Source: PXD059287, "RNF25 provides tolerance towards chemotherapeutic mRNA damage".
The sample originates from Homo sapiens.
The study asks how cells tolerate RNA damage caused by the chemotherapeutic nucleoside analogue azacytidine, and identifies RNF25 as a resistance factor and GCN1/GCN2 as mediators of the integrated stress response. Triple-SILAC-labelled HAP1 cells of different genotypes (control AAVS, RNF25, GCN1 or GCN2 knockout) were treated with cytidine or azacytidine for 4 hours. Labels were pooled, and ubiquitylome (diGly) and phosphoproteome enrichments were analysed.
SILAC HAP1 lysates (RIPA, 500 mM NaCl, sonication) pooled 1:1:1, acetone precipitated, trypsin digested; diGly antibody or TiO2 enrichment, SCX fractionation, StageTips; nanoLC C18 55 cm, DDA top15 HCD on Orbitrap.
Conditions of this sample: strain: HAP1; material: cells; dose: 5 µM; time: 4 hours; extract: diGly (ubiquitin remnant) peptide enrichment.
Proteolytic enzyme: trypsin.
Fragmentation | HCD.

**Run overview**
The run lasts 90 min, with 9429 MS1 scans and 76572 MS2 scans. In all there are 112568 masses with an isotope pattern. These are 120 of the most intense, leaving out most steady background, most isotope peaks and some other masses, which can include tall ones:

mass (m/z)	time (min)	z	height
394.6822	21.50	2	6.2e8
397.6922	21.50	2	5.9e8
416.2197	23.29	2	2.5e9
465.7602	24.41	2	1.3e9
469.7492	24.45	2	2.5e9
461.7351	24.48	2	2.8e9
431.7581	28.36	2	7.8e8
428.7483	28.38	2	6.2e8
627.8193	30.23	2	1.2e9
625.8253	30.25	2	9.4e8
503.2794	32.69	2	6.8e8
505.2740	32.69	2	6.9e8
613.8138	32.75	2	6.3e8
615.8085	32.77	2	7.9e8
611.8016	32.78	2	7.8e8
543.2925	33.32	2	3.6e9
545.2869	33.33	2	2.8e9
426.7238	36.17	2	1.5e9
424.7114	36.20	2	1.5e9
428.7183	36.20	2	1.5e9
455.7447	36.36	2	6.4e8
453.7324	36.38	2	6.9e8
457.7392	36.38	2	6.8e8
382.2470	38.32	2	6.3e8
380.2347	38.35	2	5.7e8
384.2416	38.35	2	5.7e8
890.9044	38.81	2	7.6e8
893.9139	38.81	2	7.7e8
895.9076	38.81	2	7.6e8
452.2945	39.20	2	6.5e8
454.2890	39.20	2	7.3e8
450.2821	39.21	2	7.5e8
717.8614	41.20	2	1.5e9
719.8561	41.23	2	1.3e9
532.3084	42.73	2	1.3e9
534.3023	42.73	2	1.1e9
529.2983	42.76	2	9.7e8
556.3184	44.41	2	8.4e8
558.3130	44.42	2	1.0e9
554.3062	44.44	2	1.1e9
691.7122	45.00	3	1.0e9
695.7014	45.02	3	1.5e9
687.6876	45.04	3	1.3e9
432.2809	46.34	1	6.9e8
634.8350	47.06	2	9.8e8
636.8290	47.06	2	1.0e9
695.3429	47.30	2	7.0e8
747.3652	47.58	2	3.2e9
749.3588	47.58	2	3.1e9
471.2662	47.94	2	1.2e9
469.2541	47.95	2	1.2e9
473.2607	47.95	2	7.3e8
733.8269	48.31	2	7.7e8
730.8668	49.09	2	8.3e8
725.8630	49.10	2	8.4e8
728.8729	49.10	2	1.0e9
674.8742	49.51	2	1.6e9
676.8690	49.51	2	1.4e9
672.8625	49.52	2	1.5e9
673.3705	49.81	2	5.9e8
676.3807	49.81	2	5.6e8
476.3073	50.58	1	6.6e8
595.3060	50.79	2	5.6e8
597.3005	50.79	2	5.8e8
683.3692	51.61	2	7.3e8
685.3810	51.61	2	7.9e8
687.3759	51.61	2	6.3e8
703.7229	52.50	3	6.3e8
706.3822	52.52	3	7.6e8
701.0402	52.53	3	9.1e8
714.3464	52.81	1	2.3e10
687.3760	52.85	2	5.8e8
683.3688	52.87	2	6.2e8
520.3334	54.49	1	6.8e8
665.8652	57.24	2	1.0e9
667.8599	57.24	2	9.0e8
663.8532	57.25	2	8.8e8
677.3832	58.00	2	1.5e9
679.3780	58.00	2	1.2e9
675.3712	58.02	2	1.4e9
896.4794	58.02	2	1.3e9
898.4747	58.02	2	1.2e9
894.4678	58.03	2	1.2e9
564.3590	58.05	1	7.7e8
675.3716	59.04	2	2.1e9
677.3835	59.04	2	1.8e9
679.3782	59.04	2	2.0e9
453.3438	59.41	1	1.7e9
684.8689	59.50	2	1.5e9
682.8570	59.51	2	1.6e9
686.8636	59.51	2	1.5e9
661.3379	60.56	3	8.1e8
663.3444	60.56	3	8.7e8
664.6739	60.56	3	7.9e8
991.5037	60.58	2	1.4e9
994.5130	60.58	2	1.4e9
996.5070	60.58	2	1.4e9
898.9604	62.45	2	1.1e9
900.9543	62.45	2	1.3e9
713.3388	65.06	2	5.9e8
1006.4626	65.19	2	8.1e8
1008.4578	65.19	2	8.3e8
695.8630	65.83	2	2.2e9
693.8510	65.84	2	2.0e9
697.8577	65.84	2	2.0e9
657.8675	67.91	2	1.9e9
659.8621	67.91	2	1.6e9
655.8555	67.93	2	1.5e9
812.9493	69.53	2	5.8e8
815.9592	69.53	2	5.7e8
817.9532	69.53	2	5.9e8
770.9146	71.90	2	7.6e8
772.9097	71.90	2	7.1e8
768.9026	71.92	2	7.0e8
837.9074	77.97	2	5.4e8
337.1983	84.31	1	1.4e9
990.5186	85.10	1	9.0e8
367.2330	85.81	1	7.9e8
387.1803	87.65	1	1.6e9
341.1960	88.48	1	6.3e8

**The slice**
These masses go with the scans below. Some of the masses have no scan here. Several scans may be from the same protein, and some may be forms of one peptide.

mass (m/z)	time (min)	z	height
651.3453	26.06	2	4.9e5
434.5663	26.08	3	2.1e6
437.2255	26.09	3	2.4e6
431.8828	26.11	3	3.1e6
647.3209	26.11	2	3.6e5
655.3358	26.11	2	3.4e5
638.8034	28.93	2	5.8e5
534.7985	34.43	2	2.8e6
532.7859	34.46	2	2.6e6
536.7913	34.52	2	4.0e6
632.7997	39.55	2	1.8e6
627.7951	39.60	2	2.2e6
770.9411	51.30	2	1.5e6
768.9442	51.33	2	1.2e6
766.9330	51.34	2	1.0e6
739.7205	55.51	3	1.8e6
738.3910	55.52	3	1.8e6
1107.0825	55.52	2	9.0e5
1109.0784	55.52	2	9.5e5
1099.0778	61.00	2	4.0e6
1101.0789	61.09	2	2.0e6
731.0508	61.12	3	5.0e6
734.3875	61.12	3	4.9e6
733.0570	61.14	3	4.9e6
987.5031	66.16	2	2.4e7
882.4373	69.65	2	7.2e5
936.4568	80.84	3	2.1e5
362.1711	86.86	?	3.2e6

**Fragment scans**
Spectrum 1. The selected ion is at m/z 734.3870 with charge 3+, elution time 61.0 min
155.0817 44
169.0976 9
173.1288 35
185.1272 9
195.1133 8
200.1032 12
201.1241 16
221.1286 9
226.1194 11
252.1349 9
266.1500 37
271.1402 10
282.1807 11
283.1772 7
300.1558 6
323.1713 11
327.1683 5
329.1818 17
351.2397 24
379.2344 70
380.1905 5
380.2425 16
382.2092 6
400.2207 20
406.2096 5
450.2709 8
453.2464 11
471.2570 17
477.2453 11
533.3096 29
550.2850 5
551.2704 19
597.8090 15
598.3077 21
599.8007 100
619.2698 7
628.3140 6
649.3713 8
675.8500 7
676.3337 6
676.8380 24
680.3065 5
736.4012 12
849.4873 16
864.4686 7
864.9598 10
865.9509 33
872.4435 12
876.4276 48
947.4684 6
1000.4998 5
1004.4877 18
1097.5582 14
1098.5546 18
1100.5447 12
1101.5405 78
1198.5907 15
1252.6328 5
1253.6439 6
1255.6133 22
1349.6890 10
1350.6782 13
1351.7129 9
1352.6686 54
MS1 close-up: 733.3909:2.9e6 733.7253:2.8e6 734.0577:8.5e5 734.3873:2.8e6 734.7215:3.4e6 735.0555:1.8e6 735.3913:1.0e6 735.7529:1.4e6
Rank 1: TVQAAPPALPGPPGAPVNMYSR(+10) (confidence 99%)
Source protein: Protein transport protein Sec16A (SEC16A, O15027)
Marked peaks:
  185.13 y1
  680.31 y5
  876.43 y7
  947.47 y8
  1004.49 y9
  1101.54 y10
  551.27 y10(2+)
  1198.59 y11
  599.80 y11(2+)
  1255.61 y12
  628.31 y12(2+)
  1352.67 y13
  676.84 y13(2+)
  865.95 y17(2+)
  201.12 b2
  329.18 b3
  400.22 b4
  471.26 b5
  736.40 b8
  849.49 b9
  382.21 b4-H2O
  453.25 b5-H2O
  173.13 a2
  155.08 int. PG
  169.10 int. AP
  195.11 int. PP
  200.10 int. QA
  226.12 int. PGA
  252.13 int. PGP
  266.15 int. APP
  271.14 int. QAA
  282.18 int. PAL
  323.17 int. PPGA
  379.23 int. PPAL
  406.21 int. PGPPG
  477.25 int. PGPPGA
  533.31 int. PPALPG

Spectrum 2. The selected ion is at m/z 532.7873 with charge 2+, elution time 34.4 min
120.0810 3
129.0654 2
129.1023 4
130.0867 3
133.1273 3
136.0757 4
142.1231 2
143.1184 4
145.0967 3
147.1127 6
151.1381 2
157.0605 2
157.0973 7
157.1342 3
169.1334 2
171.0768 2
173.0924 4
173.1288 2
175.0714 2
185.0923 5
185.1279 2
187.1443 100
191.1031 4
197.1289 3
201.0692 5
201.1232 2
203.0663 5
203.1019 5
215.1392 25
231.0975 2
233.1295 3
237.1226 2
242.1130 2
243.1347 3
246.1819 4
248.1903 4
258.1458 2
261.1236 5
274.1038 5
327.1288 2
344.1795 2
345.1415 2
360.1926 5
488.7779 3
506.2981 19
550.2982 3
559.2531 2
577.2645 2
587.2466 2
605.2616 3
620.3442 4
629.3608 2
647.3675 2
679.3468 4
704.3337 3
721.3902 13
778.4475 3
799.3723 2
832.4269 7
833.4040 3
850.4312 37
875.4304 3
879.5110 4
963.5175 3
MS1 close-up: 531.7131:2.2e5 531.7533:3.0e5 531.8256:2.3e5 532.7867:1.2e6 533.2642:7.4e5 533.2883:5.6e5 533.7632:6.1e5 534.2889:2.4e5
Rank 1: TLETNPYVK (confidence 99%)
Source protein: Mitochondrial inner membrane protease ATP23 homolog (ATP23, Q9Y6H3)
Marked peaks:
  147.11 y1
  246.18 y2
  506.30 y4
  620.34 y5
  721.39 y6
  850.43 y7
  963.52 y8
  215.14 b2
  344.18 b3
  129.10 y1-H2O
  130.09 y1-NH3
  832.43 y7-H2O
  833.40 y7-NH3
  197.13 b2-H2O
  187.14 a2
  203.10 int. ET-CO
  231.10 int. ET
  233.13 int. PY-CO
  243.13 int. LE
  261.12 int. PY
  327.13 int. ETN-H2O
  345.14 int. ETN
  360.19 int. PYV
  136.08 immonium Y

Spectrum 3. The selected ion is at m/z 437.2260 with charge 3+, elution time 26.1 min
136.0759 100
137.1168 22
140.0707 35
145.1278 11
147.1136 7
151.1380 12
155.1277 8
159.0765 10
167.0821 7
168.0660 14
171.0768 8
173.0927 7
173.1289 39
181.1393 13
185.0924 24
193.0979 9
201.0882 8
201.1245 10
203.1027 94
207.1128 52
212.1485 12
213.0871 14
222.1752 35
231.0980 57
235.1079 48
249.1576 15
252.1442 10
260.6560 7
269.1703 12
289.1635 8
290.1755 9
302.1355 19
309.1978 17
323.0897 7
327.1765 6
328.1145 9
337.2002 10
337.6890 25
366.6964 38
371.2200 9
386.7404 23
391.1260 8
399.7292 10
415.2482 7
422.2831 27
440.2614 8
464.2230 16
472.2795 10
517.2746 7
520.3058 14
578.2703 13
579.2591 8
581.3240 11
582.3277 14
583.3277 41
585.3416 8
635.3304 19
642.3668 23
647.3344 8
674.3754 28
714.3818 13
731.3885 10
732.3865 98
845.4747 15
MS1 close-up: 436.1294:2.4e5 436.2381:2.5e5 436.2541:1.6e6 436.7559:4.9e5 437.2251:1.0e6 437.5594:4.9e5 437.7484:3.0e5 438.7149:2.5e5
Rank 1: TEAYLPDDK(+8)NK(+8) (confidence 99%)
Source protein: Protein transport protein Sec16A (SEC16A, O15027)
Marked peaks:
  155.13 y1
  269.17 y2
  520.31 y4
  260.66 y4(2+)
  635.33 y5
  732.39 y6
  366.70 y6(2+)
  845.47 y7
  231.10 b2
  302.14 b3
  578.27 b10(2+)
  137.12 y1-H2O
  252.14 y2-NH3
  714.38 y6-H2O
  213.09 b2-H2O
  203.10 a2
  173.09 int. EA-CO
  201.09 int. EA
  207.11 int. AY-CO
  235.11 int. AY
  328.11 int. PDD
  464.22 int. PDDK(+8)
  136.08 immonium Y

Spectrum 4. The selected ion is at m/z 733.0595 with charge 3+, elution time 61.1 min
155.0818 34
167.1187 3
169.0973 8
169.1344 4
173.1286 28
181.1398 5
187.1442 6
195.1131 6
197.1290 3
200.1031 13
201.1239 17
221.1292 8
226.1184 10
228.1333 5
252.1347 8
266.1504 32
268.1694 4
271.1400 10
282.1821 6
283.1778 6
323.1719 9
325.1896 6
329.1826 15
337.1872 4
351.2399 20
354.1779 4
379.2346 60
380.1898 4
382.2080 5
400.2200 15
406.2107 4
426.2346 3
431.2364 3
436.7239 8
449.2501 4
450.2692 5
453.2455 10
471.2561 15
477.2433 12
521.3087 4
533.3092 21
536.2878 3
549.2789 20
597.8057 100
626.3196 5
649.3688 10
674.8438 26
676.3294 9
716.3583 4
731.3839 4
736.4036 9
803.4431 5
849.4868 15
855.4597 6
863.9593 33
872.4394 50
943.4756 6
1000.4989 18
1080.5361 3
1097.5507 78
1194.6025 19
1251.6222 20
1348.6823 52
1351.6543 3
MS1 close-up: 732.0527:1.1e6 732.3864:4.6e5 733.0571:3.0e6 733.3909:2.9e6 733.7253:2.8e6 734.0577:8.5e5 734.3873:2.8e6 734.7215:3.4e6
Against scan 1, the neutral mass is about 3.98 Da lighter. Shared peaks include scan 1's b2, b3, b4, b5, b8 and b9. Moved by the same mass: that scan's y1 to 181.14, y7 to 872.44, y8 to 943.48, y9 to 1000.50, y10 to 1097.55.
Rank 1: TVQAAPPALPGPPGAPVNMYSR(+6) (confidence 99%)
Source protein: Protein transport protein Sec16A (SEC16A, O15027)
Marked peaks:
  181.14 y1
  268.17 y2
  431.24 y3
  872.44 y7
  436.72 y7(2+)
  943.48 y8
  1000.50 y9
  1097.55 y10
  549.28 y10(2+)
  1194.60 y11
  597.81 y11(2+)
  1251.62 y12
  626.32 y12(2+)
  1348.68 y13
  674.84 y13(2+)
  731.38 y14(2+)
  863.96 y17(2+)
  201.12 b2
  329.18 b3
  400.22 b4
  471.26 b5
  736.40 b8
  849.49 b9
  1080.54 y10-NH3
  382.21 b4-H2O
  453.25 b5-H2O
  173.13 a2
  155.08 int. PG
  167.12 int. PP-CO
  169.10 int. AP
  169.13 int. PV-CO
  195.11 int. PP
  197.13 int. PV
  200.10 int. QA
  226.12 int. PGA
  228.13 int. VQ
  252.13 int. PGP
  266.15 int. APP
  271.14 int. QAA
  282.18 int. PAL
  323.17 int. PPGA
  325.19 int. GAPV
  337.19 int. AAPP
  379.23 int. PPAL
  406.21 int. PGPPG
  477.24 int. PGPPGA
  533.31 int. PPALPG
  536.29 int. PGAPVN

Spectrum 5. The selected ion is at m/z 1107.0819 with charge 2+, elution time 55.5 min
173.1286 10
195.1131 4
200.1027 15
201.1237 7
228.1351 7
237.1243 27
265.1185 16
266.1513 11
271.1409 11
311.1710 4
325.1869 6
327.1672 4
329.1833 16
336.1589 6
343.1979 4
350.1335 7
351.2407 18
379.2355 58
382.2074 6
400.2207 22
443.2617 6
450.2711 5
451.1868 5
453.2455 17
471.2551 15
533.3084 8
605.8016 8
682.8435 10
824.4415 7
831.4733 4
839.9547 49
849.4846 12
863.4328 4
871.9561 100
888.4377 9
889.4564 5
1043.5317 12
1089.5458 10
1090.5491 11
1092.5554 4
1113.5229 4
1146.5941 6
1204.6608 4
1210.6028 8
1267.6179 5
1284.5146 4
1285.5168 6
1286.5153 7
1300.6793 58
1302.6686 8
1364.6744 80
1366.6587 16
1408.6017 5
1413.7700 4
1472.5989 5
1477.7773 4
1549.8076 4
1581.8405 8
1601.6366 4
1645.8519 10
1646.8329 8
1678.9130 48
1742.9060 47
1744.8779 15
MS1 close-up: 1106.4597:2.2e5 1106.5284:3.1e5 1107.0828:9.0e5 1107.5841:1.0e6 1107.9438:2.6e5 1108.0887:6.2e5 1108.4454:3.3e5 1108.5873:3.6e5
Relative to scan 4, this peptide measures about 15.99 Da heavier. Shared peaks include scan 4's b2, b3, b4, b5 and b9. Moved by the same mass, divided by the ion's charge: that scan's y7 to 888.44, y11 to 1210.60, y11(2+) to 605.80, y12 to 1267.62, y13 to 1364.67.
Rank 1: TVQAAPPALPGPPGAPVNM(ox)YSR(+6) (confidence 90%)
Source protein: Protein transport protein Sec16A (SEC16A, O15027)
Marked peaks:
  888.44 y7
  1210.60 y11
  605.80 y11(2+)
  1267.62 y12
  1364.67 y13
  682.84 y13(2+)
  1645.85 y16
  1742.91 y17
  871.96 y17(2+)
  201.12 b2
  329.18 b3
  400.22 b4
  471.26 b5
  849.48 b9
  824.44 y7-CH4SO
  1300.68 y13-CH4SO
  1413.77 y14-CH4SO
  1678.91 y17-CH4SO
  839.95 y17-CH4SO(2+)
  311.17 b3-H2O
  382.21 b4-H2O
  453.25 b5-H2O
  831.47 b9-H2O
  173.13 a2
  443.26 a5
  195.11 int. PP
  200.10 int. QA
  228.14 int. VQ
  266.15 int. APP
  271.14 int. QAA
  325.19 int. GAPV
  379.24 int. PPAL
  533.31 int. PPALPG

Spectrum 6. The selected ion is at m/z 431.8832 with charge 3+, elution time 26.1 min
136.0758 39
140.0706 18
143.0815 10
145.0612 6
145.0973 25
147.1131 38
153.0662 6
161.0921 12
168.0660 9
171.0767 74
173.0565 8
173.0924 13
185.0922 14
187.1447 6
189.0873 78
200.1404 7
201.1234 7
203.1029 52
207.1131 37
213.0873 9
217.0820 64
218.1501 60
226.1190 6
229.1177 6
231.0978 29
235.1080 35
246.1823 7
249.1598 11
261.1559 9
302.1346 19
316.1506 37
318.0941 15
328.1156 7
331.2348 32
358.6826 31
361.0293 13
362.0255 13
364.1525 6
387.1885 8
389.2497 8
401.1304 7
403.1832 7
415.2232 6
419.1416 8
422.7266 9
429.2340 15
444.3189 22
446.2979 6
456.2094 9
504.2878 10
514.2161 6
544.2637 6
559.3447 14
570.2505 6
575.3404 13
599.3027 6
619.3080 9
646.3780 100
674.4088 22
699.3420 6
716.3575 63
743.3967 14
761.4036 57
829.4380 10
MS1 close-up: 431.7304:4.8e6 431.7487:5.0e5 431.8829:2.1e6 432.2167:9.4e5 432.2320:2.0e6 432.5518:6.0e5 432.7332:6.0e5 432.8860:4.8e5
Compared with scan 3, the neutral mass is about 16.03 Da lighter. Recurring here: scan 3's b2 and b3. Moved by the same mass, divided by the ion's charge: that scan's y5 to 619.31, y6 to 716.36, y6(2+) to 358.68, y7 to 829.44.
Rank 1: TEAYLPDDKNK (confidence 99%)
Source protein: Protein transport protein Sec16A (SEC16A, O15027)
Marked peaks:
  147.11 y1
  261.16 y2
  389.25 y3
  619.31 y5
  716.36 y6
  358.68 y6(2+)
  829.44 y7
  415.22 y7(2+)
  231.10 b2
  302.13 b3
  213.09 b2-H2O
  203.10 a2
  328.12 int. PDD
  364.15 int. EAY
  456.21 int. PDDK
  570.25 int. PDDKN
  136.08 immonium Y

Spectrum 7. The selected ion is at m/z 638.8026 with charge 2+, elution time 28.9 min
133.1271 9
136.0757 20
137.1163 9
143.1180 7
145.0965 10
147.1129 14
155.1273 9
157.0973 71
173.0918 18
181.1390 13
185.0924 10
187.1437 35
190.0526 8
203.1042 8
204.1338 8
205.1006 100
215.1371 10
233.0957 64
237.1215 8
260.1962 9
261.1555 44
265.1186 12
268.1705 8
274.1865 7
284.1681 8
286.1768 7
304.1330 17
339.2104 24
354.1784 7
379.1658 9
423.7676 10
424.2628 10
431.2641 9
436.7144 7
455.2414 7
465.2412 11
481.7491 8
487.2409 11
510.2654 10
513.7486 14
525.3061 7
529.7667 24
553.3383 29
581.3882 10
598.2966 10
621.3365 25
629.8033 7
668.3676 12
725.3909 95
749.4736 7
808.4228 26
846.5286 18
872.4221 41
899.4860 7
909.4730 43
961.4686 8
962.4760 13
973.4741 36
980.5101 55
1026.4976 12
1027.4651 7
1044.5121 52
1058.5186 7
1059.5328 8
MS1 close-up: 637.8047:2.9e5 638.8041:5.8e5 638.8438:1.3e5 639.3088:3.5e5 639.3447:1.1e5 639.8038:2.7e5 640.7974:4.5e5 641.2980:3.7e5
Rank 1: TMATM(ox)GDTLASR(+6) (confidence 99%)
Source protein: Protein transport protein Sec16A (SEC16A, O15027)
Marked peaks:
  181.14 y1
  268.17 y2
  339.21 y3
  553.34 y5
  668.37 y6
  725.39 y7
  872.42 y8
  436.71 y8(2+)
  973.47 y9
  487.24 y9(2+)
  1044.51 y10
  233.10 b2
  304.13 b3
  808.42 y8-CH4SO
  909.47 y9-CH4SO
  455.24 y9-CH4SO(2+)
  980.51 y10-CH4SO
  1026.50 y10-H2O
  513.75 y10-H2O(2+)
  205.10 a2
  629.80 prec-H2O(2+)
  145.10 int. AT-CO
  173.09 int. AT
  187.14 int. TL-CO
  215.14 int. TL
  286.18 int. TLA

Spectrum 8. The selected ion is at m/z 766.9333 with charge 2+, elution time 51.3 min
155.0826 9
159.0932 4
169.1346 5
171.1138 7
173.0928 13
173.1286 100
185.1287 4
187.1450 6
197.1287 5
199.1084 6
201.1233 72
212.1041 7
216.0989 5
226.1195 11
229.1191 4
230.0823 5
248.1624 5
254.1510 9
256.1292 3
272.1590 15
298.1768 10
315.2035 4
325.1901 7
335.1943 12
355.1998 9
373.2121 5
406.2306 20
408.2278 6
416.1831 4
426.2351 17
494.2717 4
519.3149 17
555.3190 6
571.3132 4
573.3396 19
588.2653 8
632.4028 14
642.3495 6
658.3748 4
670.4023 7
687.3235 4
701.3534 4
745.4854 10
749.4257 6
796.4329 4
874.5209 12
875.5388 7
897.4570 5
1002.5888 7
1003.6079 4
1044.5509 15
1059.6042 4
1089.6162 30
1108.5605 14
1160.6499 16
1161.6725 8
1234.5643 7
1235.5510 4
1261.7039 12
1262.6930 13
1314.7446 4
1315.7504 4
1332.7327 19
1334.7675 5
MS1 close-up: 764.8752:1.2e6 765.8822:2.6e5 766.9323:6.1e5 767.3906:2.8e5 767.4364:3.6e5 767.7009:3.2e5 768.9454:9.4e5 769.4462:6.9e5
Rank 1: TVATASQEIIIASTK (confidence 99%)
Source protein: Nuclear factor of activated T-cells, cytoplasmic 3 (NFATC3, Q12968)
Marked peaks:
  248.16 y2
  335.19 y3
  406.23 y4
  519.31 y5
  632.40 y6
  745.49 y7
  874.52 y8
  1002.59 y9
  1089.62 y10
  1160.65 y11
  1261.70 y12
  1332.73 y13
  201.12 b2
  272.16 b3
  373.21 b4
  1314.74 y13-H2O
  254.15 b3-H2O
  355.20 b4-H2O
  426.24 b5-H2O
  173.13 a2
  155.08 int. AT-H2O
  171.11 int. VA
  173.09 int. AT
  185.13 int. IA
  216.10 int. SQ
  1315.75 y13-H2O+i
Probable co-eluting peptide: TPVQPNPIVYM(ox)MK [z=2] - b2 199.11, b3 298.18, y5 687.32, y7 897.46, y9 1108.56

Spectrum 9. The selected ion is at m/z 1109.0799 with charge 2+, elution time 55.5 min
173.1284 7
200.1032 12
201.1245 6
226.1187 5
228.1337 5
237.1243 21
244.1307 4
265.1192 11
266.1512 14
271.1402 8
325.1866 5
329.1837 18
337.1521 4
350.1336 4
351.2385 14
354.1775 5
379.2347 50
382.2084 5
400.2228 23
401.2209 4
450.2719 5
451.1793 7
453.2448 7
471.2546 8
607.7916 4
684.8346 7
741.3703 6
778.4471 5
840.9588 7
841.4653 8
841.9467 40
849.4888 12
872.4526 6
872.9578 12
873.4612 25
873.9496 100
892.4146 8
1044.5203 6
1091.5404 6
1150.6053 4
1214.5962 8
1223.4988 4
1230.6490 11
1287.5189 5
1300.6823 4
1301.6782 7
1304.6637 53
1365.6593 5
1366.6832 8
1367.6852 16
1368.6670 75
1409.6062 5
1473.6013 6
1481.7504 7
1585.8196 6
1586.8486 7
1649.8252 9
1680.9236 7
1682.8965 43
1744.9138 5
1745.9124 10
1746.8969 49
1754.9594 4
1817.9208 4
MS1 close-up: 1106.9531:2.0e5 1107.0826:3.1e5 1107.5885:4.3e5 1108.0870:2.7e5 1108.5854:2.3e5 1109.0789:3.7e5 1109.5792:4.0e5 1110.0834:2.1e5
Compared with scan 1, this peptide measures about 16.01 Da heavier. The peaks in common include scan 1's b2, b3, b4, b5 and b9. Moved by the same mass, divided by the ion's charge: that scan's y7 to 892.41, y11 to 1214.60, y11(2+) to 607.79, y13 to 1368.67, y13(2+) to 684.83.
Rank 1: TVQAAPPALPGPPGAPVNM(ox)YSR(+10) (confidence 90%)
Source protein: Protein transport protein Sec16A (SEC16A, O15027)
Marked peaks:
  892.41 y7
  1214.60 y11
  607.79 y11(2+)
  1368.67 y13
  684.83 y13(2+)
  1481.75 y14
  741.37 y14(2+)
  1649.83 y16
  1746.90 y17
  873.95 y17(2+)
  1817.92 y18
  201.12 b2
  329.18 b3
  400.22 b4
  471.25 b5
  849.49 b9
  1304.66 y13-CH4SO
  1682.90 y17-CH4SO
  841.95 y17-CH4SO(2+)
  382.21 b4-H2O
  453.24 b5-H2O
  173.13 a2
  200.10 int. QA
  226.12 int. PGA
  228.13 int. VQ
  266.15 int. APP
  271.14 int. QAA
  325.19 int. GAPV
  379.23 int. PPAL

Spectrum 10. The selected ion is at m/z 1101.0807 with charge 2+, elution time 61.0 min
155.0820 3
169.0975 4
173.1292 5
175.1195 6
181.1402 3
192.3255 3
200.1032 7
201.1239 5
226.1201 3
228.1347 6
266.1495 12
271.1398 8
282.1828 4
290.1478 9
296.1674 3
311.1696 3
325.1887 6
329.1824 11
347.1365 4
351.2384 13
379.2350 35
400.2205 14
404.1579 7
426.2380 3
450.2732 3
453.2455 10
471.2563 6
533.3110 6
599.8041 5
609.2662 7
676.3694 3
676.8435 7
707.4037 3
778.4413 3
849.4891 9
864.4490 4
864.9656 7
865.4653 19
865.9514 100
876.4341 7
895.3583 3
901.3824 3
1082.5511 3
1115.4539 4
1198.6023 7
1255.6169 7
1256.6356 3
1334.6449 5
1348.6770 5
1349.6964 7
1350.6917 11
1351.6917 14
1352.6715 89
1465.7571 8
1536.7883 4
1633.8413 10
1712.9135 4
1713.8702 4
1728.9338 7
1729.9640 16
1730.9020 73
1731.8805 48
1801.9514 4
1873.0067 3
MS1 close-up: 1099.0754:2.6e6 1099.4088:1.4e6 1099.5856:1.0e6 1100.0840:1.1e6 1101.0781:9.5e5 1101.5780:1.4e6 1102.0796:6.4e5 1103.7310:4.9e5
The same neutral mass as scan 1, at another charge and at about the same time. The peaks in common include that scan's b9, y7, y11, y11(2+), y12, y13, y13(2+) and y17(2+).
Rank 1: TVQAAPPALPGPPGAPVNMYSR(+10) (confidence 99%)
Source protein: Protein transport protein Sec16A (SEC16A, O15027)
Marked peaks:
  876.43 y7
  1198.60 y11
  599.80 y11(2+)
  1255.62 y12
  1352.67 y13
  676.84 y13(2+)
  1465.76 y14
  1536.79 y15
  1633.84 y16
  1730.90 y17
  865.95 y17(2+)
  1801.95 y18
  201.12 b2
  329.18 b3
  400.22 b4
  471.26 b5
  849.49 b9
  1334.64 y13-H2O
  1712.91 y17-H2O
  1713.87 y17-NH3
  311.17 b3-H2O
  453.25 b5-H2O
  173.13 a2
  155.08 int. PG
  169.10 int. AP
  200.10 int. QA
  226.12 int. PGA
  228.13 int. VQ
  266.15 int. APP
  271.14 int. QAA
  282.18 int. PAL
  325.19 int. GAPV
  379.24 int. PPAL
  533.31 int. PPALPG

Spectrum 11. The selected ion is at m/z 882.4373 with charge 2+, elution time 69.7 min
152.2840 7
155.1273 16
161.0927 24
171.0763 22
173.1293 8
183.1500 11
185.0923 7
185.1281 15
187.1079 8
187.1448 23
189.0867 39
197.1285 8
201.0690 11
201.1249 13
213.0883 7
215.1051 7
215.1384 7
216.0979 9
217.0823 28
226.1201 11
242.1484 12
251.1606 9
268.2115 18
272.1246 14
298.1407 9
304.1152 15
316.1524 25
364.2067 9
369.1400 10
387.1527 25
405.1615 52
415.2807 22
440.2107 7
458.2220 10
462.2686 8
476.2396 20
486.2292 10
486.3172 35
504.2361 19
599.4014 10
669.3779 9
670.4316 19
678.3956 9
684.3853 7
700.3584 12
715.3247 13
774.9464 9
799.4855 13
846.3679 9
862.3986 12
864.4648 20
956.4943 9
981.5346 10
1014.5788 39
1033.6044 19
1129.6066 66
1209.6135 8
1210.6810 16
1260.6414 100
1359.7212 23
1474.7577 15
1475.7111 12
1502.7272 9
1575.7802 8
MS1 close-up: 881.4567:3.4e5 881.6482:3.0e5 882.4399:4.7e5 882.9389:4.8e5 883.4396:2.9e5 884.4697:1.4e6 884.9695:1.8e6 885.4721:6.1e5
Rank 1: TSTDVMDSQEALAFLK(+8) (confidence 99%)
Source protein: Schlafen family member 5 (SLFN5, Q08AF3)
Marked peaks:
  155.13 y1
  268.21 y2
  415.28 y3
  486.32 y4
  599.40 y5
  670.43 y6
  799.49 y7
  1014.58 y9
  1129.61 y10
  1260.64 y11
  1359.72 y12
  1474.76 y13
  1575.78 y14
  189.09 b2
  405.16 b4
  504.24 b5
  171.08 b2-H2O
  272.12 b3-H2O
  387.15 b4-H2O
  161.09 a2
  476.24 a5
  185.13 int. AL
  187.11 int. DV-CO
  215.11 int. DV
  216.10 int. SQ
  217.08 int. TD
  298.14 int. TDV-H2O
  304.12 int. STD
  316.15 int. TDV

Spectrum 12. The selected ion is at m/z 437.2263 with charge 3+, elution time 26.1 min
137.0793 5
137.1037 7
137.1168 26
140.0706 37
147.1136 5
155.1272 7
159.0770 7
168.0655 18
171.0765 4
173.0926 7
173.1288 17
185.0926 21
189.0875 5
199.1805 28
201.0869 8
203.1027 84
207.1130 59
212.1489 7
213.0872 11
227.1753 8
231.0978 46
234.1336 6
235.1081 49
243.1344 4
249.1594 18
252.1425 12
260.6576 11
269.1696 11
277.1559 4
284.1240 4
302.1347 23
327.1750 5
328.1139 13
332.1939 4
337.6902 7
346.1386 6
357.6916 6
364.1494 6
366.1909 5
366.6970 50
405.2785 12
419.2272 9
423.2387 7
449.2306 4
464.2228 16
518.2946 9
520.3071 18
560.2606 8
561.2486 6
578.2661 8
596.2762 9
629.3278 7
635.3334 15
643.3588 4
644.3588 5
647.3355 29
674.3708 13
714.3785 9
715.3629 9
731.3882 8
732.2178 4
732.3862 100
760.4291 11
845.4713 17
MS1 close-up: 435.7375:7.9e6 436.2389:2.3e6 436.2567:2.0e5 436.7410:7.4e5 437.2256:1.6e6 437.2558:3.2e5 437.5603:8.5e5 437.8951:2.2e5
Same precursor as scan 3 and at about the same time. Shared peaks include that scan's y1, y2, y4, y4(2+), y5, y6, y6(2+) and y7.
Rank 1: TEAYLPDDK(+8)NK(+8) (confidence 99%)
Source protein: Protein transport protein Sec16A (SEC16A, O15027)
Marked peaks:
  155.13 y1
  269.17 y2
  405.28 y3
  520.31 y4
  260.66 y4(2+)
  635.33 y5
  732.39 y6
  366.70 y6(2+)
  845.47 y7
  423.24 y7(2+)
  231.10 b2
  302.13 b3
  137.12 y1-H2O
  252.14 y2-NH3
  714.38 y6-H2O
  715.36 y6-NH3
  357.69 y6-H2O(2+)
  213.09 b2-H2O
  284.12 b3-H2O
  203.10 a2
  173.09 int. EA-CO
  201.09 int. EA
  207.11 int. AY-CO
  235.11 int. AY
  249.16 int. YL-CO
  277.16 int. YL
  328.11 int. PDD
  346.14 int. EAY-H2O
  364.15 int. EAY
  464.22 int. PDDK(+8)
  578.27 int. PDDK(+8)N

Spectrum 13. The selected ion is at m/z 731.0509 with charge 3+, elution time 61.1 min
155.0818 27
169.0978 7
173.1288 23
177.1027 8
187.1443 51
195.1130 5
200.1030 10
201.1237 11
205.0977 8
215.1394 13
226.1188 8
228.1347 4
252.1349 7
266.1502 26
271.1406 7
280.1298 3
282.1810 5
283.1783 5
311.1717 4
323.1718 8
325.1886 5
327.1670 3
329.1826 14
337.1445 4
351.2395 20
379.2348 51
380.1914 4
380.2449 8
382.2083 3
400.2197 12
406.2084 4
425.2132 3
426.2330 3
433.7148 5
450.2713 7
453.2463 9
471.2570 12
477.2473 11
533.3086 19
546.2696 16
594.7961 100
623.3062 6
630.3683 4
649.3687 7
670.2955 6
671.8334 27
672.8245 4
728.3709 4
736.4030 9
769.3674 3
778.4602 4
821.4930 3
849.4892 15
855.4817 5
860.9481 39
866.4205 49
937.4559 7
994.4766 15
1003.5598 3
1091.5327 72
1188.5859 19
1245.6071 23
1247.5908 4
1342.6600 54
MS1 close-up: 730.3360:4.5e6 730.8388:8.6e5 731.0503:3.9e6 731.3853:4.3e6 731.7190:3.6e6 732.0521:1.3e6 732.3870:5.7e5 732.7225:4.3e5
Compared with scan 4, the neutral mass is about 6.03 Da lighter. Shared peaks include scan 4's b2, b3, b4, b5, b8 and b9. Shifted by that mass, divided by the ion's charge: scan 4's y3 to 425.21, y7 to 866.42, y7(2+) to 433.71, y8 to 937.46, y9 to 994.48.
Rank 1: TVQAAPPALPGPPGAPVNMYSR (confidence 99%)
Source protein: Protein transport protein Sec16A (SEC16A, O15027)
Marked peaks:
  425.21 y3
  670.30 y5
  769.37 y6
  866.42 y7
  433.71 y7(2+)
  937.46 y8
  994.48 y9
  1091.53 y10
  546.27 y10(2+)
  1188.59 y11
  594.80 y11(2+)
  1245.61 y12
  623.31 y12(2+)
  1342.66 y13
  671.83 y13(2+)
  728.37 y14(2+)
  860.95 y17(2+)
  201.12 b2
  329.18 b3
  400.22 b4
  471.26 b5
  736.40 b8
  849.49 b9
  1003.56 b11
  311.17 b3-H2O
  382.21 b4-H2O
  453.25 b5-H2O
  173.13 a2
  821.49 a9
  155.08 int. PG
  169.10 int. AP
  195.11 int. PP
  200.10 int. QA
  226.12 int. PGA
  228.13 int. VQ
  252.13 int. PGP
  266.15 int. APP
  271.14 int. QAA
  282.18 int. PAL
  323.17 int. PPGA
  325.19 int. GAPV
  379.23 int. PPAL
  406.21 int. PGPPG
  477.25 int. PGPPGA
  533.31 int. PPALPG

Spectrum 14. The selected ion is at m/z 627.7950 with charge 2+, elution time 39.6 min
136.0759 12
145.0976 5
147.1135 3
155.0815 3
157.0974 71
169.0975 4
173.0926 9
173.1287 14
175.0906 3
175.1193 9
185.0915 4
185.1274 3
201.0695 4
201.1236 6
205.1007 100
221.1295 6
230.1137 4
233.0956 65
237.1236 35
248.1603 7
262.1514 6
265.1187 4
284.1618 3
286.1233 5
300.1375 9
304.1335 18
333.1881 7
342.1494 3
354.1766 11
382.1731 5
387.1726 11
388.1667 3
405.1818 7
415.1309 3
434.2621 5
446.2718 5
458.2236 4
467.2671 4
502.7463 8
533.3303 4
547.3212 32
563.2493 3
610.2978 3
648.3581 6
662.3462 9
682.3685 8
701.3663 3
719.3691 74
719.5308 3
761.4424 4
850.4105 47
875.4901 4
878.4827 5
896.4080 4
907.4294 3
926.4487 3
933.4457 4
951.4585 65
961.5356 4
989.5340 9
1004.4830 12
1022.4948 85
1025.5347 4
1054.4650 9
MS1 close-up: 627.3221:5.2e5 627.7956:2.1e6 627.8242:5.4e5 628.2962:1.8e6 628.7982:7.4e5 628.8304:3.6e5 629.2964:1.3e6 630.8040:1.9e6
Compared with scan 7, this peptide measures about 22.02 Da lighter. The peaks in common include that scan's b2 and b3. Moved by the same mass: scan 7's y8 to 850.41, y9 to 951.46, y10 to 1022.49.
Rank 1: TMATMGDTLASR (confidence 99%)
Source protein: Protein transport protein Sec16A (SEC16A, O15027)
Marked peaks:
  175.12 y1
  262.15 y2
  333.19 y3
  446.27 y4
  547.32 y5
  662.35 y6
  719.37 y7
  850.41 y8
  951.46 y9
  1022.49 y10
  233.10 b2
  304.13 b3
  405.18 b4
  933.45 y9-H2O
  1004.48 y10-H2O
  502.75 y10-H2O(2+)
  286.12 b3-H2O
  387.17 b4-H2O
  205.10 a2
  145.10 int. AT-CO
  155.08 int. AT-H2O
  173.09 int. AT
  185.13 int. LA
Probable co-eluting peptide: TYNNLDVSVTK [z=2] - y1 147.11, y2 248.16, b2 265.12, y4 434.26, y5 533.33, y6 648.36, y7 761.44, y8 875.49, y9 989.53

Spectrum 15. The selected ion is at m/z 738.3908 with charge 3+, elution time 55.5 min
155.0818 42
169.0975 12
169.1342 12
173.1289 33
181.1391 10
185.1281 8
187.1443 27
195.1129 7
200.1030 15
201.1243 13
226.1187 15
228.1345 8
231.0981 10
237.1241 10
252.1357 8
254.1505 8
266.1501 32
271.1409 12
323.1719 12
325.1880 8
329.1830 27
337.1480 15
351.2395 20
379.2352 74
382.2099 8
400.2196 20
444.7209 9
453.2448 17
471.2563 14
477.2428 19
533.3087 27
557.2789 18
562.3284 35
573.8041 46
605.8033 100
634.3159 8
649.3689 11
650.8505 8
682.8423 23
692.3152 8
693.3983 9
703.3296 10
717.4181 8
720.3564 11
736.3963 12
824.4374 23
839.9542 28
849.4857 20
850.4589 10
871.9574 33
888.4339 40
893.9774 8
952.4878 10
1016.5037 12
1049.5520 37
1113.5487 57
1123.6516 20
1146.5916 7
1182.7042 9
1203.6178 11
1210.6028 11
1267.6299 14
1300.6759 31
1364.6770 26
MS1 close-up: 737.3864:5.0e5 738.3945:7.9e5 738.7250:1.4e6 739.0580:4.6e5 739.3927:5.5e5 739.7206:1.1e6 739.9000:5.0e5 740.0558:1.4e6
The same neutral mass as scan 5, in a different charge state and at about the same time. Shared peaks include that scan's b9, y7, y11, y11(2+), y12, y13, y13(2+) and y17(2+).
Rank 1: TVQAAPPALPGPPGAPVNM(ox)YSR(+6) (confidence 99%)
Source protein: Protein transport protein Sec16A (SEC16A, O15027)
Marked peaks:
  181.14 y1
  692.32 y5
  888.43 y7
  444.72 y7(2+)
  1016.50 y9
  1113.55 y10
  557.28 y10(2+)
  1210.60 y11
  605.80 y11(2+)
  1267.63 y12
  634.32 y12(2+)
  1364.68 y13
  682.84 y13(2+)
  871.96 y17(2+)
  201.12 b2
  329.18 b3
  400.22 b4
  471.26 b5
  736.40 b8
  849.49 b9
  824.44 y7-CH4SO
  1049.55 y10-CH4SO
  573.80 y11-CH4SO(2+)
  1203.62 y12-CH4SO
  1300.68 y13-CH4SO
  839.95 y17-CH4SO(2+)
  382.21 b4-H2O
  453.24 b5-H2O
  173.13 a2
  155.08 int. PG
  169.10 int. AP
  185.13 int. AL
  195.11 int. PP
  200.10 int. QA
  226.12 int. PGA
  228.13 int. VQ
  252.14 int. PGP
  266.15 int. APP
  271.14 int. QAA
  323.17 int. PPGA
  325.19 int. GAPV
  379.24 int. PPAL
  533.31 int. PPALPG

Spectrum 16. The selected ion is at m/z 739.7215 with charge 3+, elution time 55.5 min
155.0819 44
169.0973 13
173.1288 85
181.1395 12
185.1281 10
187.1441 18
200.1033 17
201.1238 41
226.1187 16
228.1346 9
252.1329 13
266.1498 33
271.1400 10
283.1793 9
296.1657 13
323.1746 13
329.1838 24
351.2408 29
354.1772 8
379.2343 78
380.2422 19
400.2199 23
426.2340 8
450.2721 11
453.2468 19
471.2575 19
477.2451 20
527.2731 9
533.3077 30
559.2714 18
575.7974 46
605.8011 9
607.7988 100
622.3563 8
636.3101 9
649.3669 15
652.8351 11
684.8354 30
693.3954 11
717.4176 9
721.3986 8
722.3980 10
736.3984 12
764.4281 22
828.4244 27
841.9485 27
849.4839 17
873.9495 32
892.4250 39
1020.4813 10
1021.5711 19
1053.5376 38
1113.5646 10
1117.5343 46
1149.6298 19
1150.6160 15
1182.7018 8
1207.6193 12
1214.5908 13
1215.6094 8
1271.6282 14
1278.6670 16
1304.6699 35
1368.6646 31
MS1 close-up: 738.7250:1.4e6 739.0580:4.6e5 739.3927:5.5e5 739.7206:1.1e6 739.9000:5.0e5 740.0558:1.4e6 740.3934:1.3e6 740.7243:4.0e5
The same neutral mass as scan 9, at another charge and at about the same time. Shared peaks include scan 9's b5, b9, y7, y11, y11(2+), y13, y13(2+) and y17(2+).
Rank 1: TVQAAPPALPGPPGAPVNM(ox)YSR(+10) (confidence 99%)
Source protein: Protein transport protein Sec16A (SEC16A, O15027)
Marked peaks:
  185.13 y1
  892.43 y7
  1020.48 y9
  1117.53 y10
  559.27 y10(2+)
  1214.59 y11
  607.80 y11(2+)
  636.31 y12(2+)
  1368.66 y13
  684.84 y13(2+)
  873.95 y17(2+)
  201.12 b2
  329.18 b3
  400.22 b4
  471.26 b5
  736.40 b8
  849.48 b9
  828.42 y7-CH4SO
  1053.54 y10-CH4SO
  527.27 y10-CH4SO(2+)
  575.80 y11-CH4SO(2+)
  1207.62 y12-CH4SO
  1304.67 y13-CH4SO
  652.84 y13-CH4SO(2+)
  841.95 y17-CH4SO(2+)
  453.25 b5-H2O
  173.13 a2
  155.08 int. PG
  169.10 int. AP
  200.10 int. QA
  226.12 int. PGA
  228.13 int. VQ
  252.13 int. PGP
  266.15 int. APP
  271.14 int. QAA
  323.17 int. PPGA
  379.23 int. PPAL
  477.25 int. PGPPGA
  533.31 int. PPALPG

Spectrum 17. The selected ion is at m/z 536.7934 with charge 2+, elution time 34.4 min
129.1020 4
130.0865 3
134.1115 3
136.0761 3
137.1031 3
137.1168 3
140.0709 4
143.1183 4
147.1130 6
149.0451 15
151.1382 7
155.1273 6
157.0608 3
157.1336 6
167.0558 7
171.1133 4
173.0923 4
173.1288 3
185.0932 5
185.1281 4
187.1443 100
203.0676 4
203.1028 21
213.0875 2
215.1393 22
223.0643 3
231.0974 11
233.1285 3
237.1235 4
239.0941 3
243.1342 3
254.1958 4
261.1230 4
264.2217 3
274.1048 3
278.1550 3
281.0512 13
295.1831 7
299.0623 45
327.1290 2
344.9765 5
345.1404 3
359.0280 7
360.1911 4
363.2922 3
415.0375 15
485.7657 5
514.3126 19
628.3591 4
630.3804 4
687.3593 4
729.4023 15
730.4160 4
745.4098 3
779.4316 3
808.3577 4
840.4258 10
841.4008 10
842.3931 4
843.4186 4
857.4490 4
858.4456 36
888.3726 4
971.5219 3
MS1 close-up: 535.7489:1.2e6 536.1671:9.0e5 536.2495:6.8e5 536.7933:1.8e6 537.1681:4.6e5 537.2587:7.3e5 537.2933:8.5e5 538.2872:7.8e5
Relative to scan 2, the neutral mass is about 8.01 Da heavier. Shared peaks include scan 2's b2. Shifted by that mass: scan 2's y1 to 155.13, y2 to 254.20, y4 to 514.31, y5 to 628.36, y6 to 729.40.
Rank 1: TLETNPYVK(+8) (confidence 99%)
Source protein: Mitochondrial inner membrane protease ATP23 homolog (ATP23, Q9Y6H3)
Marked peaks:
  155.13 y1
  254.20 y2
  514.31 y4
  628.36 y5
  729.40 y6
  858.45 y7
  971.52 y8
  215.14 b2
  137.12 y1-H2O
  187.14 a2
  203.10 int. ET-CO
  213.09 int. ET-H2O
  231.10 int. ET
  233.13 int. PY-CO
  243.13 int. LE
  261.12 int. PY
  327.13 int. ETN-H2O
  345.14 int. ETN
  360.19 int. PYV
  136.08 immonium Y

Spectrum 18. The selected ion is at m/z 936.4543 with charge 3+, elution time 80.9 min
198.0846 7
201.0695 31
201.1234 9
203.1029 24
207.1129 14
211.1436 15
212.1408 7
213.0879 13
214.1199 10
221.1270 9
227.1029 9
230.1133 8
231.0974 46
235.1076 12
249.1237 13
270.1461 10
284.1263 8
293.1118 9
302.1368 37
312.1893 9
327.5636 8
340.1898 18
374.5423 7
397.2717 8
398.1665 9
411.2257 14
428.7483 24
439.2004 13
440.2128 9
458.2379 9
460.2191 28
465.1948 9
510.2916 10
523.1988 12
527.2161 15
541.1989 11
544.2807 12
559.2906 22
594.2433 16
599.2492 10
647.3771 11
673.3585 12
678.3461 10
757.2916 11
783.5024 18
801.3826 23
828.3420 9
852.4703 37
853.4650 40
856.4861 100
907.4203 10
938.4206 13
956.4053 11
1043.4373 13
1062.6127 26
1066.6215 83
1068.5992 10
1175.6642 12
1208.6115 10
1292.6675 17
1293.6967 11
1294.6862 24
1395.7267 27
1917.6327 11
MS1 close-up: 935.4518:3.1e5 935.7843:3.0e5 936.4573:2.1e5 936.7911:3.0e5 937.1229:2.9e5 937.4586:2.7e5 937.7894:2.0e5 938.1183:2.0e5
Rank 1: TEAYEYAQSLGAETC[+125.0477]PLPSFQVFK selected as M+3 (confidence 90%)
Source protein: Protein transport protein Sec16A (SEC16A, O15027)
Marked peaks:
  852.47 y7
  1062.61 y9
  231.10 b2
  302.14 b3
  465.19 b4
  594.24 b5
  757.29 b6
  828.34 b7
  956.41 b8
  1043.44 b9
  213.09 b2-H2O
  284.13 b3-H2O
  203.10 a2
  439.20 int. C[+125.0477]PL
  460.22 int. PSFQ
  527.22 int. AYEY
  559.29 int. PSFQV

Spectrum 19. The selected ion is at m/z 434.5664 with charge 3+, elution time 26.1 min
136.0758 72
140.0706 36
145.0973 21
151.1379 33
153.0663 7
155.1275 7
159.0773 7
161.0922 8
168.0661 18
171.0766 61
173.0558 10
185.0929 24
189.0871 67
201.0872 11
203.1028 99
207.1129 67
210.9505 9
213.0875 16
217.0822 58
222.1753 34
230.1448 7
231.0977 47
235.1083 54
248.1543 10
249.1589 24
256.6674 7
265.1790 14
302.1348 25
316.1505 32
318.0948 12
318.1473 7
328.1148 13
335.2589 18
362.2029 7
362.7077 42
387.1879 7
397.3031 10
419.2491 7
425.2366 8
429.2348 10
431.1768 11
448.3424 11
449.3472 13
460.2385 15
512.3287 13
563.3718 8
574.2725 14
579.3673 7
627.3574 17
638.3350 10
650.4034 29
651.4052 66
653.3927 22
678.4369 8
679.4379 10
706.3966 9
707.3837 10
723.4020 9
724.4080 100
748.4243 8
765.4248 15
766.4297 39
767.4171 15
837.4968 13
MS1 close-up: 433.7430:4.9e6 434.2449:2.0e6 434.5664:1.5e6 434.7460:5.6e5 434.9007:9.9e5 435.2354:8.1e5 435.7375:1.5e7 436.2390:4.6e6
Relative to scan 6, this peptide measures about 8.05 Da heavier. Recurring here: scan 6's b2 and b3. Moved by the same mass, divided by the ion's charge: that scan's y3 to 397.30, y5 to 627.36, y6 to 724.41, y6(2+) to 362.71, y7 to 837.50.
Rank 1: TEAYLPDDK(+4)NK(+4) (confidence 99%)
Source protein: Protein transport protein Sec16A (SEC16A, O15027)
Marked peaks:
  151.14 y1
  265.18 y2
  397.30 y3
  512.33 y4
  256.67 y4(2+)
  627.36 y5
  724.41 y6
  362.71 y6(2+)
  837.50 y7
  419.25 y7(2+)
  231.10 b2
  302.13 b3
  248.15 y2-NH3
  706.40 y6-H2O
  707.38 y6-NH3
  213.09 b2-H2O
  203.10 a2
  328.11 int. PDD
  136.08 immonium Y

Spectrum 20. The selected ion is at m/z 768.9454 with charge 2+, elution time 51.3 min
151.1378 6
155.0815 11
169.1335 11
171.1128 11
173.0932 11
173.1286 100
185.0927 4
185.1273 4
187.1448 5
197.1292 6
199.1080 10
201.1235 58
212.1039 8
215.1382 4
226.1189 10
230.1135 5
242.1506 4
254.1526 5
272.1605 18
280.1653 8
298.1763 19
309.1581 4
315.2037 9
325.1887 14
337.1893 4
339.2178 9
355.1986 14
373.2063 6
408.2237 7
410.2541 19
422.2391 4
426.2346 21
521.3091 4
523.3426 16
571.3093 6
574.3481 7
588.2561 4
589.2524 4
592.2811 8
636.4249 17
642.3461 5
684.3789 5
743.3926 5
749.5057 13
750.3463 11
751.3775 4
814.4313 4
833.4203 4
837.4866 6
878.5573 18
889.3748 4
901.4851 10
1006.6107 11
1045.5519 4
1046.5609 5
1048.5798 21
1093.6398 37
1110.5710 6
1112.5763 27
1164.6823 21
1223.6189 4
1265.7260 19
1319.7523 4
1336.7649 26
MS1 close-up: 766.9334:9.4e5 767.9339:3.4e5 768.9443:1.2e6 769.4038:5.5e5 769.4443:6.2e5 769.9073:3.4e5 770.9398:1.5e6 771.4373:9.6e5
Against scan 8, this peptide measures about 4.02 Da heavier. Recurring here: that scan's b2, b3 and b4. Moved by the same mass: that scan's y3 to 339.22, y4 to 410.25, y5 to 523.34, y6 to 636.42, y7 to 749.51.
Rank 1: TVATASQEIIIASTK(+4) (confidence 99%)
Source protein: Nuclear factor of activated T-cells, cytoplasmic 3 (NFATC3, Q12968)
Marked peaks:
  151.14 y1
  339.22 y3
  410.25 y4
  523.34 y5
  636.42 y6
  749.51 y7
  878.56 y8
  1006.61 y9
  1093.64 y10
  1164.68 y11
  1265.73 y12
  1336.76 y13
  201.12 b2
  272.16 b3
  373.21 b4
  1319.75 y13-NH3
  254.15 b3-H2O
  355.20 b4-H2O
  426.23 b5-H2O
  173.13 a2
  155.08 int. AT-H2O
  171.11 int. VA
  173.09 int. AT
  185.13 int. IA

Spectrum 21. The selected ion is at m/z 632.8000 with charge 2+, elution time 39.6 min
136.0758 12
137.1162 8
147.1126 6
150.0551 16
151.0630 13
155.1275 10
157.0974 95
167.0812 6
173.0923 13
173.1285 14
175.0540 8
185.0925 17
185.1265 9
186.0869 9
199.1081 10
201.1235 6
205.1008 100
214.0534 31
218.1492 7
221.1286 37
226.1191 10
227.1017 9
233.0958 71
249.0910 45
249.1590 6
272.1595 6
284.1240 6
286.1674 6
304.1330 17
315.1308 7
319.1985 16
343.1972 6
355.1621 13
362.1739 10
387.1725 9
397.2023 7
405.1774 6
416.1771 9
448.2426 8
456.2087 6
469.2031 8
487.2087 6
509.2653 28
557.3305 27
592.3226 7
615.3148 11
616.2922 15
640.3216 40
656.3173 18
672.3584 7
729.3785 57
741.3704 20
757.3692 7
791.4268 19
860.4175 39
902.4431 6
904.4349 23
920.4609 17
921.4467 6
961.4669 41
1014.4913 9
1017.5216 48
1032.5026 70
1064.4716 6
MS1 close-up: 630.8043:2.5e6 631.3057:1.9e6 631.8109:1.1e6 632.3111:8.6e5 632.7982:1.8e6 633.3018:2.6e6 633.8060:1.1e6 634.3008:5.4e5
Relative to scan 14, this peptide measures about 10.01 Da heavier. The peaks in common include scan 14's b2, b3 and b4. Shifted by that mass: scan 14's y1 to 185.13, y2 to 272.16, y3 to 343.20, y5 to 557.33, y6 to 672.36.
Rank 1: TMATMGDTLASR(+10) (confidence 99%)
Source protein: Protein transport protein Sec16A (SEC16A, O15027)
Marked peaks:
  185.13 y1
  272.16 y2
  343.20 y3
  557.33 y5
  672.36 y6
  729.38 y7
  860.42 y8
  961.47 y9
  1032.50 y10
  233.10 b2
  304.13 b3
  405.18 b4
  1014.49 y10-H2O
  387.17 b4-H2O
  205.10 a2

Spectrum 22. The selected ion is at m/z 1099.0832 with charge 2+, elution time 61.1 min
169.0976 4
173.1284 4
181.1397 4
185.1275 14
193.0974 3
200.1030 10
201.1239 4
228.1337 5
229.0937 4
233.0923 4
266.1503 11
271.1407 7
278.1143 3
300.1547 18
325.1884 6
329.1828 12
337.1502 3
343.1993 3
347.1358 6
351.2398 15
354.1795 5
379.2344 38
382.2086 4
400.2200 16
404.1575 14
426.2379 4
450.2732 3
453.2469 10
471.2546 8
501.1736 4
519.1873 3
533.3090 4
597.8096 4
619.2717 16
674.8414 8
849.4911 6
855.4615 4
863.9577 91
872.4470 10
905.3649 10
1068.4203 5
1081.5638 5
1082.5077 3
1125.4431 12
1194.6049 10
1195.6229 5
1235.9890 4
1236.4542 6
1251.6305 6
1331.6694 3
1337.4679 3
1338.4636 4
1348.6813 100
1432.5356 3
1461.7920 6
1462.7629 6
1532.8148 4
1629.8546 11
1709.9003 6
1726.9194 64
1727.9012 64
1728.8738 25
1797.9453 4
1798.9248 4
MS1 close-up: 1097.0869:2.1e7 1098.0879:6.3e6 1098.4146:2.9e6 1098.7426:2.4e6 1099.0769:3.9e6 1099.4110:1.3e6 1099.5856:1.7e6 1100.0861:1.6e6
The same neutral mass as scan 4, at another charge and at about the same time. Shared peaks include that scan's y1, y7, y11, y11(2+), y12, y13, y13(2+) and y17(2+).
Rank 1: TVQAAPPALPGPPGAPVNMYSR(+6) (confidence 99%)
Source protein: Protein transport protein Sec16A (SEC16A, O15027)
Marked peaks:
  181.14 y1
  872.45 y7
  1194.60 y11
  597.81 y11(2+)
  1251.63 y12
  1348.68 y13
  674.84 y13(2+)
  1532.81 y15
  1629.85 y16
  1726.92 y17
  863.96 y17(2+)
  1797.95 y18
  201.12 b2
  329.18 b3
  400.22 b4
  471.25 b5
  849.49 b9
  382.21 b4-H2O
  453.25 b5-H2O
  173.13 a2
  169.10 int. AP
  185.13 int. AL
  200.10 int. QA
  228.13 int. VQ
  266.15 int. APP
  271.14 int. QAA
  325.19 int. GAPV
  379.23 int. PPAL
  533.31 int. PPALPG

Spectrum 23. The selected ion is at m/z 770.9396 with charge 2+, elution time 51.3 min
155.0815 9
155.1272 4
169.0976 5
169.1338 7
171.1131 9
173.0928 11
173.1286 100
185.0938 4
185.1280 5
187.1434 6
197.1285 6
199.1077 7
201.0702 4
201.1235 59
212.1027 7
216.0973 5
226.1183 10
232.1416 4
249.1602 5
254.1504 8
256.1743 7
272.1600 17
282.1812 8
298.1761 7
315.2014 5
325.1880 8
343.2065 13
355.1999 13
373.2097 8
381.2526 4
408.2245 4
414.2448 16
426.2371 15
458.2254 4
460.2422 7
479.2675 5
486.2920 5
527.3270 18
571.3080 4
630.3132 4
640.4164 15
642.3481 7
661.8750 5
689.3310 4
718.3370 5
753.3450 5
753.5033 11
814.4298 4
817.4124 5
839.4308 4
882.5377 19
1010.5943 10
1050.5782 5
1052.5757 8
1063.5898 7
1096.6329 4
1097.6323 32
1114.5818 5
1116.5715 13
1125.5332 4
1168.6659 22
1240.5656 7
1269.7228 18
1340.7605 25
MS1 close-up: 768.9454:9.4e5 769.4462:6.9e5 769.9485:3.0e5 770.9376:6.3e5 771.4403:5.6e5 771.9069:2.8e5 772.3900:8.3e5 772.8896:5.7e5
Against scan 8, the neutral mass is about 8.01 Da heavier. The peaks in common include scan 8's b2, b3 and b4. Shifted by that mass: that scan's y2 to 256.17, y3 to 343.21, y4 to 414.24, y5 to 527.33, y6 to 640.42.
Rank 1: TVATASQEIIIASTK(+8) (confidence 99%)
Source protein: Nuclear factor of activated T-cells, cytoplasmic 3 (NFATC3, Q12968)
Marked peaks:
  155.13 y1
  256.17 y2
  343.21 y3
  414.24 y4
  527.33 y5
  640.42 y6
  753.50 y7
  882.54 y8
  1010.59 y9
  1097.63 y10
  1168.67 y11
  1269.72 y12
  1340.76 y13
  201.12 b2
  272.16 b3
  373.21 b4
  661.88 y13-H2O(2+)
  254.15 b3-H2O
  355.20 b4-H2O
  426.24 b5-H2O
  173.13 a2
  155.08 int. AT-H2O
  171.11 int. VA
  173.09 int. AT
  185.13 int. IA
  216.10 int. SQ
  458.23 int. SQEI

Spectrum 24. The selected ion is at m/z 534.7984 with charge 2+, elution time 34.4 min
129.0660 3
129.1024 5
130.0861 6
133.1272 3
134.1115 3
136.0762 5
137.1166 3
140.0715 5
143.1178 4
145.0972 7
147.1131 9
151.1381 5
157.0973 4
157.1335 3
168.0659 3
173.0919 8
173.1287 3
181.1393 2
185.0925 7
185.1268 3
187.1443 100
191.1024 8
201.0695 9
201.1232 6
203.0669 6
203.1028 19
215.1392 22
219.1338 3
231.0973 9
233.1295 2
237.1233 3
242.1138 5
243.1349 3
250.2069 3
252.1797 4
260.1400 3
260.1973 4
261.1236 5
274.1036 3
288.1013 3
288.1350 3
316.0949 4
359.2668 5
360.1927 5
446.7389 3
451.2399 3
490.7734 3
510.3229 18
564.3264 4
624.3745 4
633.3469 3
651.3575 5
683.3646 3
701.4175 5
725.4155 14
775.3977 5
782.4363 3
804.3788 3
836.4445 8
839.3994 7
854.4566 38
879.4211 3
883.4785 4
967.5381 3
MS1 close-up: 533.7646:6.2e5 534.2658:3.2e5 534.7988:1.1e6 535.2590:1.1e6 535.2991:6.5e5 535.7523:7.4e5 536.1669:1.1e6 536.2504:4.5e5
Relative to scan 2, this peptide measures about 4.02 Da heavier. Shared peaks include scan 2's b2. Shifted by that mass: that scan's y1 to 151.14, y2 to 250.21, y4 to 510.32, y6 to 725.42, y7 to 854.46.
Rank 1: TLETNPYVK(+4) (confidence 99%)
Source protein: Mitochondrial inner membrane protease ATP23 homolog (ATP23, Q9Y6H3)
Marked peaks:
  151.14 y1
  250.21 y2
  510.32 y4
  725.42 y6
  854.46 y7
  967.54 y8
  215.14 b2
  133.13 y1-H2O
  134.11 y1-NH3
  836.44 y7-H2O
  187.14 a2
  203.10 int. ET-CO
  231.10 int. ET
  233.13 int. PY-CO
  243.13 int. LE
  261.12 int. PY
  360.19 int. PYV
  136.08 immonium Y

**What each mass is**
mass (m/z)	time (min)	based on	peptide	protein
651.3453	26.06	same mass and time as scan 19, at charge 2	TEAYLPDDK(+4)NK(+4)	SEC16A
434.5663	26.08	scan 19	TEAYLPDDK(+4)NK(+4)	SEC16A
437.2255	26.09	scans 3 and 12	TEAYLPDDK(+8)NK(+8)	SEC16A
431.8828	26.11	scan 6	TEAYLPDDKNK	SEC16A
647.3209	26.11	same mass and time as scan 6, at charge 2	TEAYLPDDKNK	SEC16A
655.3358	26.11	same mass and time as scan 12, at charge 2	TEAYLPDDK(+8)NK(+8)	SEC16A
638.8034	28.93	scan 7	TMATM(ox)GDTLASR(+6)	SEC16A
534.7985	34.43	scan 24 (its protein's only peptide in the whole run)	TLETNPYVK(+4)	ATP23 (rests on one peptide)
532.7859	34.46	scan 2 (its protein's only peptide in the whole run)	TLETNPYVK	ATP23 (rests on one peptide)
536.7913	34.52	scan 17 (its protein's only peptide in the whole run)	TLETNPYVK(+8)	ATP23 (rests on one peptide)
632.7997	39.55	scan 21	TMATMGDTLASR(+10)	SEC16A
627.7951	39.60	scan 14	TMATMGDTLASR	SEC16A
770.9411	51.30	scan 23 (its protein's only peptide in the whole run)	TVATASQEIIIASTK(+8)	NFATC3 (rests on one peptide)
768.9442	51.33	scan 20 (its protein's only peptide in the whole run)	TVATASQEIIIASTK(+4)	NFATC3 (rests on one peptide)
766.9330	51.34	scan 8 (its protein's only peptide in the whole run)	TVATASQEIIIASTK	NFATC3 (rests on one peptide)
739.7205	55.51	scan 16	TVQAAPPALPGPPGAPVNM(ox)YSR(+10)	SEC16A
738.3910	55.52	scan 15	TVQAAPPALPGPPGAPVNM(ox)YSR(+6)	SEC16A
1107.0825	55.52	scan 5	TVQAAPPALPGPPGAPVNM(ox)YSR(+6)	SEC16A
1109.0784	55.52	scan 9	TVQAAPPALPGPPGAPVNM(ox)YSR(+10)	SEC16A
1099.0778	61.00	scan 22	TVQAAPPALPGPPGAPVNMYSR(+6)	SEC16A
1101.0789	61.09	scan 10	TVQAAPPALPGPPGAPVNMYSR(+10)	SEC16A
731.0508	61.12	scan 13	TVQAAPPALPGPPGAPVNMYSR	SEC16A
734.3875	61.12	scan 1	TVQAAPPALPGPPGAPVNMYSR(+10)	SEC16A
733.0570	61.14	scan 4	TVQAAPPALPGPPGAPVNMYSR(+6)	SEC16A
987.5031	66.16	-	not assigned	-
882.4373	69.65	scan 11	TSTDVMDSQEALAFLK(+8)	SLFN5
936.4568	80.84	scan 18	TEAYEYAQSLGAETC[+125.0477]PLPSFQVFK selected as M+3	SEC16A
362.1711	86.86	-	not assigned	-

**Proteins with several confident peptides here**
- Scans 1, 3, 4, 5, 6, 7, 9, 10, 12, 13, 14, 15, 16, 18, 19, 21 and 22: 4 peptides of Protein transport protein Sec16A (SEC16A, O15027). These scans cover residues 1722-1733, 1783-1806, 2119-2129 and 2163-2184 of its 2357 residues.